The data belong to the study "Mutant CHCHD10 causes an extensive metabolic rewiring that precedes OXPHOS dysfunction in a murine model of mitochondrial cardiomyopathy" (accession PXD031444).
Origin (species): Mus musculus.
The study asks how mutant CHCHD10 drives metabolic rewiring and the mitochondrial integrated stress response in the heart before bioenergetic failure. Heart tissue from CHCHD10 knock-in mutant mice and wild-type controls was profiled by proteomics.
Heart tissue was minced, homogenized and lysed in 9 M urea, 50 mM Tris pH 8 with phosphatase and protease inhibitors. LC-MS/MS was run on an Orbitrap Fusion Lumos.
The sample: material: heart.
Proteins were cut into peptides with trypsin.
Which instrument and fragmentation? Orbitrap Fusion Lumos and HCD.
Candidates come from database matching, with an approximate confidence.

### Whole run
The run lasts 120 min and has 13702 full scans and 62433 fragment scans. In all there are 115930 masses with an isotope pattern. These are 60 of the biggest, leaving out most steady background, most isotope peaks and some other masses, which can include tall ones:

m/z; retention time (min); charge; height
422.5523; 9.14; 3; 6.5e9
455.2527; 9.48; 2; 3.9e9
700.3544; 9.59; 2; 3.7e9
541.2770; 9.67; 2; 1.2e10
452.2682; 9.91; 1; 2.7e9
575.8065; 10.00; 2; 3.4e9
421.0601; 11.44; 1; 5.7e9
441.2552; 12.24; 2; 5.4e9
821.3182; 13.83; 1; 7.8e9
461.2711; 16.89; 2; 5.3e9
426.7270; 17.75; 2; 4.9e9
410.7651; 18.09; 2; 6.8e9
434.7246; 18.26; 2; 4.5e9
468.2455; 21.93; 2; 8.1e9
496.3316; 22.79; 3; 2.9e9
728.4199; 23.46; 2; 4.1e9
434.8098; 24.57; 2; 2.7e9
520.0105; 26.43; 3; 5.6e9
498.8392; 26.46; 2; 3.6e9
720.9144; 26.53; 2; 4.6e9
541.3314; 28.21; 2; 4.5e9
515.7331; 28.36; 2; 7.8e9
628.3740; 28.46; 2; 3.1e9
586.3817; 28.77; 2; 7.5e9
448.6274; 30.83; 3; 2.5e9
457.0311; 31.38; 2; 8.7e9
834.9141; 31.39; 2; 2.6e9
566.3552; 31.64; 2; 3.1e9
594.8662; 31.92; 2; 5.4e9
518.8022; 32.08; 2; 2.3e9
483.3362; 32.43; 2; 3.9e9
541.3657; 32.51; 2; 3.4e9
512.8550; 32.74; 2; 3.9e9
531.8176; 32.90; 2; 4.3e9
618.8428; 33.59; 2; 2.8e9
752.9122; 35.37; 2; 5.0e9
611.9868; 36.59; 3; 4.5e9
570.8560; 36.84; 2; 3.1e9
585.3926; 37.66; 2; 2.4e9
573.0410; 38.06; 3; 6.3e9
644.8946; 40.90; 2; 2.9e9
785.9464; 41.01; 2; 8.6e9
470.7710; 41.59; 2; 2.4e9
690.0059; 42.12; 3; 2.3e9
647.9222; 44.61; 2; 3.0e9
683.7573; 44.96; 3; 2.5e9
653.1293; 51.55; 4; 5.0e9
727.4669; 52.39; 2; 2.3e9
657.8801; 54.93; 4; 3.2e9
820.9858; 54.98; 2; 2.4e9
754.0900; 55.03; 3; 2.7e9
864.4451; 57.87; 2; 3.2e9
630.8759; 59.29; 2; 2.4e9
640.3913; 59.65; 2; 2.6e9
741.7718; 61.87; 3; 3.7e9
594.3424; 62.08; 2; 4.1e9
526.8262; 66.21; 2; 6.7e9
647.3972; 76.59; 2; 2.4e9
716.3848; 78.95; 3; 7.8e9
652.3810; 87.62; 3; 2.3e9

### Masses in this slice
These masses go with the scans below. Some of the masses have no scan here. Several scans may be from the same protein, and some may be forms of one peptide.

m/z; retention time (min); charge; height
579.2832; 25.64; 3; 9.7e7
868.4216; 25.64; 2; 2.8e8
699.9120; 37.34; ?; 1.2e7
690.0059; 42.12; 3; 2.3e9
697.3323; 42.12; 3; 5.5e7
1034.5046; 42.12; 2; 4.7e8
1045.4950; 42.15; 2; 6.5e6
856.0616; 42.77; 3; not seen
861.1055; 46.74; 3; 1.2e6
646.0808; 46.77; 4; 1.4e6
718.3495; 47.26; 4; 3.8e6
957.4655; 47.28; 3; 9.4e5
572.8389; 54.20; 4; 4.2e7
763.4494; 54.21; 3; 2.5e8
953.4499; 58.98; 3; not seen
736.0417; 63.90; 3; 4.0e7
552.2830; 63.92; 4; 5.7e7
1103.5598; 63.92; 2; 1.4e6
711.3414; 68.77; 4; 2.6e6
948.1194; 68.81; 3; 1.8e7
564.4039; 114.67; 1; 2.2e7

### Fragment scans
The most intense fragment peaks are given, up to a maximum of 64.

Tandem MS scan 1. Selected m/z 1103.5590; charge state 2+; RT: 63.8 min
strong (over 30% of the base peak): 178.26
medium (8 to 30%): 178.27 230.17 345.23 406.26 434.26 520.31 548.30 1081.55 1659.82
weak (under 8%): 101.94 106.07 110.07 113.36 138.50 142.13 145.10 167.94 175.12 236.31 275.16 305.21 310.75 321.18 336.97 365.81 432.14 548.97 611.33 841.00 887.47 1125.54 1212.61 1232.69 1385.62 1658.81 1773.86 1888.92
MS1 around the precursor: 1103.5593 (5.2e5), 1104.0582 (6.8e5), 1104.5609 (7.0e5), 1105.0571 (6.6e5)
Peptide call: (tmtpro)-ENPTTFMGHYLHEVAR - 0.99
Labelled peaks: 110.07 [imm(H)], 175.12 [y1], 305.21 [intact tag], 345.23 [y3], 406.26 [a1], 434.26 [b1], 520.31 [a2], 548.30 [b2], 611.33 [y5], 887.47 [y7], 1081.55 [y9], 1212.61 [y10], 1658.81 [y14]

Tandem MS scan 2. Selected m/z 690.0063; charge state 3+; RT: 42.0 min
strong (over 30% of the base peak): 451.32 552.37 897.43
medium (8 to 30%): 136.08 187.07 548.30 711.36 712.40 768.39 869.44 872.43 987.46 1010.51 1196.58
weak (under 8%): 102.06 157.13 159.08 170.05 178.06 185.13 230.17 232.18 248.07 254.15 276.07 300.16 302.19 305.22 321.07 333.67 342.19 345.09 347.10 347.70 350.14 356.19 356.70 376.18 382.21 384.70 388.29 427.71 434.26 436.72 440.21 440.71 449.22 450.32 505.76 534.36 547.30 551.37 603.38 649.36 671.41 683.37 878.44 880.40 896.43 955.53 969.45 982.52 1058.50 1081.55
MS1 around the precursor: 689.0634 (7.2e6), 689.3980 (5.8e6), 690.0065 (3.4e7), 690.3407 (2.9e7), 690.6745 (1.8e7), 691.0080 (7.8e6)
Peptide call: (tmtpro)-ENYGELADC(cam)C(cam)TK(tmtpro) - 0.99
Labelled peaks: 102.06 [imm(E)], 136.08 [imm(Y)], 157.13 [internal LA-CO], 159.08 [internal GE-CO], 185.13 [internal LA], 187.07 [internal GE], 248.07 [internal DC(cam)-CO], 276.07 [internal DC(cam)], 300.16 [internal GEL], 305.22 [intact tag], 321.07 [internal C(cam)C(cam)], 347.10 [internal ADC(cam)], 347.70 [y3-H2O^2], 350.14 [internal YGE], 356.70 [y3^2], 427.71 [y4-H2O^2], 434.26 [b1], 436.72 [y4^2], 451.32 [y1], 534.36 [y2-H2O], 548.30 [b2], 552.37 [y2], 683.37 [a3], 711.36 [b3], 712.40 [y3], 768.39 [b4], 869.44 [a5], 872.43 [y4], 880.40 [b5-NH3], 897.43 [b5], 969.45 [y5-H2O], 982.52 [a6], 987.46 [y5], 1010.51 [b6], 1058.50 [y6], 1081.55 [b7], 1196.58 [b8]

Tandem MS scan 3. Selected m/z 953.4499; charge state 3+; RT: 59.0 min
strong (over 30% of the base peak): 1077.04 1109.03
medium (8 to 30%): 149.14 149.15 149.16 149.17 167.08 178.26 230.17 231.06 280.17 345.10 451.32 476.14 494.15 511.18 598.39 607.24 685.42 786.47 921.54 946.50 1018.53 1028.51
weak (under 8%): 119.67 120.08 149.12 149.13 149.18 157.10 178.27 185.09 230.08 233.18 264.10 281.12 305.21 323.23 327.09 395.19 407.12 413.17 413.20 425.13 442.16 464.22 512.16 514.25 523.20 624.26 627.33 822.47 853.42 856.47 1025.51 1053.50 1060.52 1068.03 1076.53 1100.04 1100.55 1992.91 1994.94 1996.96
Peptide call: DDNPSLPPFERPEAEAM(ox)C(cam)TSFK(tmtpro) - 0.75; alternatively DDNPSLPP(ox)FERPEAEAMC(cam)TSFK(tmtpro) - 0.05; alternatively DDNPSLPPFERP(ox)EAEAMC(cam)TSFK(tmtpro) - 0.05
Labelled peaks, taking the likeliest candidate: 120.08 [imm(F)], 231.06 [b2], 305.21 [intact tag], 327.09 [b3-H2O], 345.10 [b3], 425.13 [b4-NH3], 442.16 [b4], 451.32 [y1], 511.18 [b5-H2O], 512.16 [b5-NH3], 598.39 [y2], 624.26 [b6-H2O], 627.33 [internal PPFER], 685.42 [y3], 786.47 [y4], 946.50 [y5], 1028.51 [y15-CH4SO^2], 1060.52 [y15^2], 1077.04 [y16-CH4SO^2], 1100.04 [y16-H2O^2], 1109.03 [y16^2]

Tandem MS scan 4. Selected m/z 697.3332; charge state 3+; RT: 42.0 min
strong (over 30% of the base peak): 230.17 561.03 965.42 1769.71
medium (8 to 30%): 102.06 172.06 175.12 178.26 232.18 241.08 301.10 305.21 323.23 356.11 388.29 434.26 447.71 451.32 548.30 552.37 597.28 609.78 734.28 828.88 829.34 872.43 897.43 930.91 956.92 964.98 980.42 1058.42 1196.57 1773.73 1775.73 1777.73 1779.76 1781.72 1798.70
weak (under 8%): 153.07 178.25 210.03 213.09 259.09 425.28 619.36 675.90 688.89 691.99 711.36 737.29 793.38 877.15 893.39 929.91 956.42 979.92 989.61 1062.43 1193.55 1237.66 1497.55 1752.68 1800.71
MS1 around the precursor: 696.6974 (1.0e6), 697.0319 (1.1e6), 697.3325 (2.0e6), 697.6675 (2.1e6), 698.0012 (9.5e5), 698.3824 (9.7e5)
Against scan 2, this peptide measures about 21.98 Da heavier. Recurring here: that scan's b1, b2, b3, b5, y1, y2 and y4.
Peptide call: (tmtpro)-ENYGELADC(cam)C(cam)TK(tmtpro) plus a sodium ion in place of a proton (+21.982 Da), site not determined - 0.90
Labelled peaks: 102.06 [imm(E)], 305.21 [intact tag], 434.26 [b1], 451.32 [y1], 548.30 [b2], 552.37 [y2], 597.28 [y7^2], 711.36 [b3], 828.88 [y11^2], 872.43 [y4], 897.43 [b5], 1193.55 [y7]

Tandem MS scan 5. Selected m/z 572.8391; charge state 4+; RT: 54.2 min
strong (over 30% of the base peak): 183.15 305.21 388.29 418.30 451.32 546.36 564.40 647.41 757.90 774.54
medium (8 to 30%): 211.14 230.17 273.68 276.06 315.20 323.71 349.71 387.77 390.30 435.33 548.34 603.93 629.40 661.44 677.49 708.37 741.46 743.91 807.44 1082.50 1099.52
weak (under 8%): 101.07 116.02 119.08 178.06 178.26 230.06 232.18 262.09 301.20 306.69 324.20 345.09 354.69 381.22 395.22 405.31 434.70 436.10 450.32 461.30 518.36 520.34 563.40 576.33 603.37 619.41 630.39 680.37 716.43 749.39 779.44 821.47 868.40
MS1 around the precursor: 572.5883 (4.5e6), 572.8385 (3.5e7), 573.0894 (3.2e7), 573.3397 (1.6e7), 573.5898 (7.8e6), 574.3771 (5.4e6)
Peptide call: (tmtpro)-LQTC(cam)C(cam)DK(tmtpro)PLLK(tmtpro) - 0.99
Labelled peaks: 101.07 [imm(Q)], 183.15 [internal PL-CO], 211.14 [internal PL], 262.09 [internal TC(cam)], 276.06 [internal C(cam)D], 305.21 [intact tag], 387.77 [y4^2], 390.30 [a1], 418.30 [b1], 436.10 [internal C(cam)C(cam)D], 451.32 [y1], 518.36 [a2], 520.34 [internal DK(tmtpro)-CO], 546.36 [b2], 548.34 [internal DK(tmtpro)], 564.40 [y2], 603.93 [y5^2], 619.41 [a3], 629.40 [b3-H2O], 647.41 [b3], 661.44 [y6^2], 677.49 [y3], 708.37 [internal C(cam)DK(tmtpro)], 741.46 [y7^2], 749.39 [b7-NH3^2], 757.90 [b7^2], 774.54 [y4], 779.44 [a4], 807.44 [b4], 821.47 [y8^2], 868.40 [internal C(cam)C(cam)DK(tmtpro)], 1082.50 [b6]

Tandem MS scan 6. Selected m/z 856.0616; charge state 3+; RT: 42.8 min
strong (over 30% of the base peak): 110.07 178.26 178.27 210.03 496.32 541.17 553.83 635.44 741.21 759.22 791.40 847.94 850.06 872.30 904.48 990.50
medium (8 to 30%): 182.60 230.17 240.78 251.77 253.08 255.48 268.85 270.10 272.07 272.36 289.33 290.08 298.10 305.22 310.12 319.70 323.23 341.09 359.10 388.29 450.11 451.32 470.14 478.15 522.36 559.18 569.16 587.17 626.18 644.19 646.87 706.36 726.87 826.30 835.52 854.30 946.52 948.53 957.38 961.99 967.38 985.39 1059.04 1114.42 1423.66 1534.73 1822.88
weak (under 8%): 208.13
Peptide call: EC(cam)C(cam)HGDLLEC(cam)ADDRAELAK(tmtpro) - 0.99
Labelled peaks: 110.07 [imm(H)], 270.10 [internal C(cam)H-CO], 272.07 [b2-H2O], 290.08 [b2], 298.10 [internal C(cam)H], 305.22 [intact tag], 310.12 [internal HGD], 450.11 [b3], 451.32 [y1], 470.14 [internal C(cam)HGD], 496.32 [y6^2], 522.36 [y2], 553.83 [y7^2], 559.18 [a4], 569.16 [b4-H2O], 587.17 [b4], 626.18 [b5-H2O], 635.44 [y3], 644.19 [b5], 646.87 [y9^2], 706.36 [y16^3], 726.87 [y10^2], 741.21 [b6-H2O], 759.22 [b6], 791.40 [y11^2], 835.52 [y5], 847.94 [y12^2], 850.06 [precursor-H2O^3], 854.30 [b7-H2O], 872.30 [b7], 904.48 [y13^2], 961.99 [y14^2], 967.38 [b8-H2O], 985.39 [b8], 990.50 [y15^2], 1059.04 [y16^2], 1114.42 [b9]

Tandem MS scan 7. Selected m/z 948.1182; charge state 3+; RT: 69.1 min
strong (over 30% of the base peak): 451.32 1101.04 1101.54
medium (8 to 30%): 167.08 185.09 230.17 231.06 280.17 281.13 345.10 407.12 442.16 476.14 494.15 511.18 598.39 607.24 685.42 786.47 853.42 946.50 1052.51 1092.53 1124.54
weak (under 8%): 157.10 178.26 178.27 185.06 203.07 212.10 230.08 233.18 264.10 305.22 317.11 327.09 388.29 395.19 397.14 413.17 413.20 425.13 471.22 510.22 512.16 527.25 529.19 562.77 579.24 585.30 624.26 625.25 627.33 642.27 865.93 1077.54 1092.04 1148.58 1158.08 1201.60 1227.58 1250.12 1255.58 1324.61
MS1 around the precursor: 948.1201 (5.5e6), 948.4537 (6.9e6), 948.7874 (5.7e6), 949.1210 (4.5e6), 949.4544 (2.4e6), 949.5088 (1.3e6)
Peptide call: DDNPSLPPFERPEAEAMC(cam)TSFK(tmtpro) - 0.99
Labelled peaks: 157.10 [internal PS-CO], 167.08 [internal PS-H2O], 185.09 [internal PS], 203.07 [a2], 212.10 [internal NP], 230.08 [internal DN], 231.06 [b2], 305.22 [intact tag], 317.11 [a3], 327.09 [b3-H2O], 345.10 [b3], 425.13 [b4-NH3], 442.16 [b4], 451.32 [y1], 471.22 [internal PPFE], 511.18 [b5-H2O], 512.16 [b5-NH3], 529.19 [b5], 598.39 [y2], 624.26 [b6-H2O], 625.25 [b6-NH3], 627.33 [internal PPFER], 642.27 [b6], 685.42 [y3], 786.47 [y4], 865.93 [y12^2], 946.50 [y5], 1052.51 [y15^2], 1077.54 [y6], 1092.04 [y16-H2O^2], 1092.53 [y16-NH3^2], 1101.04 [y16^2], 1101.54 [y16^2 13C], 1148.58 [y7]

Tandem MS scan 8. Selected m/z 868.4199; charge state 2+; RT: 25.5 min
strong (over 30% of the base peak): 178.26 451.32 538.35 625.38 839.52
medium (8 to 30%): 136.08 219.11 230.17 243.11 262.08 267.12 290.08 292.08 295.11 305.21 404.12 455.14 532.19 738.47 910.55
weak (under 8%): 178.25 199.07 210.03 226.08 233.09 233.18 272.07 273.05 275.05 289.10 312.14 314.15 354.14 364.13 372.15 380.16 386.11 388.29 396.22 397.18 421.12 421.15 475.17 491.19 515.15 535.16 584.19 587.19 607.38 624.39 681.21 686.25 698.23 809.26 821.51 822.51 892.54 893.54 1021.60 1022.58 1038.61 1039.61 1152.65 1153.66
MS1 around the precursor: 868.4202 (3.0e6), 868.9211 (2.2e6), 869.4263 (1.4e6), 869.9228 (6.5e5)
Peptide call: YMC(cam)ENQATISSK(tmtpro) - 0.99
Labelled peaks: 136.08 [imm(Y)], 243.11 [internal NQ], 262.08 [internal C(cam)E-CO], 267.12 [a2], 272.07 [internal C(cam)E-H2O], 290.08 [internal C(cam)E], 292.08 [internal MC(cam)], 295.11 [b2], 305.21 [intact tag], 314.15 [internal NQA], 354.14 [internal ENQ-H2O], 372.15 [internal ENQ], 386.11 [internal C(cam)EN-H2O], 404.12 [internal C(cam)EN], 421.12 [internal MC(cam)E], 451.32 [y1], 455.14 [b3], 532.19 [internal C(cam)ENQ], 535.16 [internal MC(cam)EN], 538.35 [y2], 584.19 [b4], 607.38 [y3-H2O], 625.38 [y3], 681.21 [b5-NH3], 698.23 [b5], 738.47 [y4], 809.26 [b6-NH3], 821.51 [y5-H2O], 839.52 [y5], 892.54 [y6-H2O], 893.54 [y6-H2O 13C], 910.55 [y6], 1038.61 [y7], 1152.65 [y8], 1153.66 [y8 13C]

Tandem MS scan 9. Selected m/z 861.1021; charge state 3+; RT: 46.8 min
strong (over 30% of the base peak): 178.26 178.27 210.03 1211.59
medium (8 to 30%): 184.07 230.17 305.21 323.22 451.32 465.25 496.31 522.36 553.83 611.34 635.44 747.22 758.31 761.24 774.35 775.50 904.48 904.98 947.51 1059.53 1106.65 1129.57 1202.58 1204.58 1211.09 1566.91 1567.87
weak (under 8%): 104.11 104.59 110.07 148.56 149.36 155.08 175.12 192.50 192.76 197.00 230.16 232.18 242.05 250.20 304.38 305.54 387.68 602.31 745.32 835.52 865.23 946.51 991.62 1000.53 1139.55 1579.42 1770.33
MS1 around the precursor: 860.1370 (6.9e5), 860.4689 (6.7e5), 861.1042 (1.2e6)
Against scan 6, this peptide measures about 15.12 Da heavier. The peaks in common include that scan's y1, y2, y3, y5, y6^2, y7^2 and y13^2. Moved by the same mass: scan 6's b4 to 602.31 (b2 here), b6 to 774.35 (b4 here), b8 to 1000.53 (b6 here).
Peptide call: (tmtpro)-C(cam)HGDLLEC(cam)ADDRAELAK(tmtpro) - 0.99
Labelled peaks: 110.07 [imm(H)], 305.21 [intact tag], 387.68 [b4^2], 451.32 [y1], 465.25 [b1], 496.31 [y6^2], 522.36 [y2], 553.83 [y7^2], 602.31 [b2], 611.34 [y8^2], 635.44 [y3], 774.35 [b4], 835.52 [y5], 904.48 [y13^2], 904.98 [y13^2 13C], 991.62 [y6], 1000.53 [b6], 1106.65 [y7], 1129.57 [b7]

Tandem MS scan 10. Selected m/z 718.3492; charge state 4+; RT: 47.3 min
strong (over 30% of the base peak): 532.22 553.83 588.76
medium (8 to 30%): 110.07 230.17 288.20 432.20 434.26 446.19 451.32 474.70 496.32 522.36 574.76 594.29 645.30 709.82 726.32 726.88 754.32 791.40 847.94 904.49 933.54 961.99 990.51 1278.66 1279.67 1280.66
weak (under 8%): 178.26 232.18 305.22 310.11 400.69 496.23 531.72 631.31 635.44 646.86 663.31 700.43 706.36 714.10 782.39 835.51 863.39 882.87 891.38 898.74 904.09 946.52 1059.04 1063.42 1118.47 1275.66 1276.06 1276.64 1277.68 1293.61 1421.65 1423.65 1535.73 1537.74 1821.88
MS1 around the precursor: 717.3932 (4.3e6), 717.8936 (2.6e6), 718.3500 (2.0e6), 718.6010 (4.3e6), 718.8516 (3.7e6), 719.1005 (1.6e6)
Against scan 6, this peptide measures about 304.20 Da heavier. The peaks in common include that scan's y10^2, y11^2, y12^2, y13^2, y14^2, y15^2, y16^2 and y16^3. Shifted by that mass: that scan's b2 to 594.29, b3 to 754.32, b4 to 891.38, b6 to 1063.42.
Peptide call: (tmtpro)-EC(cam)C(cam)HGDLLEC(cam)ADDRAELAK(tmtpro) - 0.99
Labelled peaks: 110.07 [imm(H)], 305.22 [intact tag], 310.11 [internal HGD], 434.26 [b1], 446.19 [b4^2], 451.32 [y1], 474.70 [b5^2], 496.32 [y6^2], 522.36 [y2], 532.22 [b6^2], 553.83 [y7^2], 588.76 [b7^2], 594.29 [b2], 635.44 [y3], 645.30 [b8^2], 646.86 [y9^2], 706.36 [y16^3], 709.82 [b9^2], 714.10 [precursor-NH3^4], 726.32 [a3], 726.88 [y10^2], 754.32 [b3], 782.39 [y11-H2O^2], 791.40 [y11^2], 835.51 [y5], 847.94 [y12^2], 863.39 [a4], 882.87 [b12^2], 891.38 [b4], 904.49 [y13^2], 961.99 [y14^2], 990.51 [y15^2], 1059.04 [y16^2], 1063.42 [b6], 1118.47 [b16^2]

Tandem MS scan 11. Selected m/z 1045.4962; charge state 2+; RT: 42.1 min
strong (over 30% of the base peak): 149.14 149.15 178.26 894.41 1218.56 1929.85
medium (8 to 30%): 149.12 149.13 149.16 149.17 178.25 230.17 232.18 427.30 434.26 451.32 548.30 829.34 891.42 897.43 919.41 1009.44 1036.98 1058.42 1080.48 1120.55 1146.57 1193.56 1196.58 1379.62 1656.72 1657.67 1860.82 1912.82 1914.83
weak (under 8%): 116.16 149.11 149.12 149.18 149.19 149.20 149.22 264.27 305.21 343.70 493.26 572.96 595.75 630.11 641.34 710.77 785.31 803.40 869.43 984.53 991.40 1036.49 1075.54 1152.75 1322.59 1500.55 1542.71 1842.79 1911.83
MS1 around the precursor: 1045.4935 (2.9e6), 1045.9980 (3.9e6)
Same neutral mass as scan 4, at another charge and at about the same time. Shared peaks include that scan's b1, b2, b5, y1 and y7.
Peptide call: (tmtpro)-ENYGELADC(cam)C(cam)TK(tmtpro) + a sodium ion in place of a proton (+21.982 Da) (site open) - 0.90
Labelled peaks: 305.21 [intact tag], 434.26 [b1], 451.32 [y1], 548.30 [b2], 869.43 [a5], 897.43 [b5], 1009.44 [y5], 1036.49 [precursor-H2O^2], 1036.98 [precursor-NH3^2], 1080.48 [y6], 1193.56 [y7], 1218.56 [b8], 1379.62 [y9], 1656.72 [y11]

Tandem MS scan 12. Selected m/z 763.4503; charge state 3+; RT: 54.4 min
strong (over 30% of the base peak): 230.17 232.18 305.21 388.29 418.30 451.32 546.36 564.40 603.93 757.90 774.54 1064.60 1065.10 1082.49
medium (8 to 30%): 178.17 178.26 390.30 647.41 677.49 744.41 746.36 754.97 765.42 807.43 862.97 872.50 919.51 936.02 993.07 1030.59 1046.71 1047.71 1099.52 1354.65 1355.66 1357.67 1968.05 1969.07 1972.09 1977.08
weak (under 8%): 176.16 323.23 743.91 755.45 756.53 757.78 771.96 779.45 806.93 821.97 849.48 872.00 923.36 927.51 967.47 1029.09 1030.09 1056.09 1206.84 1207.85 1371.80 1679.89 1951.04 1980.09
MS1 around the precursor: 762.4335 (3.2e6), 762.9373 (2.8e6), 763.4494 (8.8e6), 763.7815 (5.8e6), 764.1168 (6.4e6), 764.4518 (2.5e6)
Same neutral mass as scan 5, in a different charge state and at about the same time. Shared peaks include scan 5's b4, b6, b7^2, y1, y2, y3, y4 and y5^2.
Peptide call: (tmtpro)-LQTC(cam)C(cam)DK(tmtpro)PLLK(tmtpro) - 0.99
Labelled peaks: 305.21 [intact tag], 390.30 [a1], 418.30 [b1], 451.32 [y1], 546.36 [b2], 564.40 [y2], 603.93 [y5^2], 647.41 [b3], 677.49 [y3], 756.53 [y4-H2O], 757.78 [precursor-NH3^3], 757.90 [b7^2], 774.54 [y4], 779.45 [a4], 807.43 [b4], 862.97 [b9^2], 872.00 [y9^2], 872.50 [y9^2 13C], 919.51 [b10^2], 927.51 [y10-NH3^2], 936.02 [y10^2], 967.47 [b5], 1082.49 [b6], 1206.84 [y5], 1207.85 [y5 13C]

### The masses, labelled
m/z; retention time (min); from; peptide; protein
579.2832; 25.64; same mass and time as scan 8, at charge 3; YMC(cam)ENQATISSK(tmtpro); Alb
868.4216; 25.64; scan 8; YMC(cam)ENQATISSK(tmtpro); Alb
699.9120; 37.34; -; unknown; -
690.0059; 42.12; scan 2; (tmtpro)-ENYGELADC(cam)C(cam)TK(tmtpro); Alb
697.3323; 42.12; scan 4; (tmtpro)-ENYGELADC(cam)C(cam)TK(tmtpro) with a sodium ion in place of a proton (+21.982 Da); the site is not settled; Alb
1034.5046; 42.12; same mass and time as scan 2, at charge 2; (tmtpro)-ENYGELADC(cam)C(cam)TK(tmtpro); Alb
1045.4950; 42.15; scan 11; (tmtpro)-ENYGELADC(cam)C(cam)TK(tmtpro), carrying a sodium ion in place of a proton (+21.982 Da) at an undetermined site; Alb
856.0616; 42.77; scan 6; EC(cam)C(cam)HGDLLEC(cam)ADDRAELAK(tmtpro); Alb
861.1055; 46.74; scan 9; (tmtpro)-C(cam)HGDLLEC(cam)ADDRAELAK(tmtpro); Alb
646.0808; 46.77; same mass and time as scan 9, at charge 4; (tmtpro)-C(cam)HGDLLEC(cam)ADDRAELAK(tmtpro); Alb
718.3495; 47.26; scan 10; (tmtpro)-EC(cam)C(cam)HGDLLEC(cam)ADDRAELAK(tmtpro); Alb
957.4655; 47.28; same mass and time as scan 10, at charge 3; (tmtpro)-EC(cam)C(cam)HGDLLEC(cam)ADDRAELAK(tmtpro); Alb
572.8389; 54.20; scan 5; (tmtpro)-LQTC(cam)C(cam)DK(tmtpro)PLLK(tmtpro); Alb
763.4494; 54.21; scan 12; (tmtpro)-LQTC(cam)C(cam)DK(tmtpro)PLLK(tmtpro); Alb
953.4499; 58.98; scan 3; DDNPSLPPFERPEAEAM(ox)C(cam)TSFK(tmtpro) (site uncertain); Alb
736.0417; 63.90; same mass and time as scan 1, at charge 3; (tmtpro)-ENPTTFMGHYLHEVAR; Alb
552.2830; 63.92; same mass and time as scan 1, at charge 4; (tmtpro)-ENPTTFMGHYLHEVAR; Alb
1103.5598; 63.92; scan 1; (tmtpro)-ENPTTFMGHYLHEVAR; Alb
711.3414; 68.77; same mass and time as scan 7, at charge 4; DDNPSLPPFERPEAEAMC(cam)TSFK(tmtpro); Alb
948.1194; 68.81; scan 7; DDNPSLPPFERPEAEAMC(cam)TSFK(tmtpro); Alb
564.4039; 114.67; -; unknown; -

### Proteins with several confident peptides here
- Scans 1, 2, 3, 4, 5, 6, 7, 8, 9, 10, 11 and 12: 7 peptides of Albumin (Alb, P07724). These scans cover residues 106-117, 131-168 and 268-309 of its 608 residues.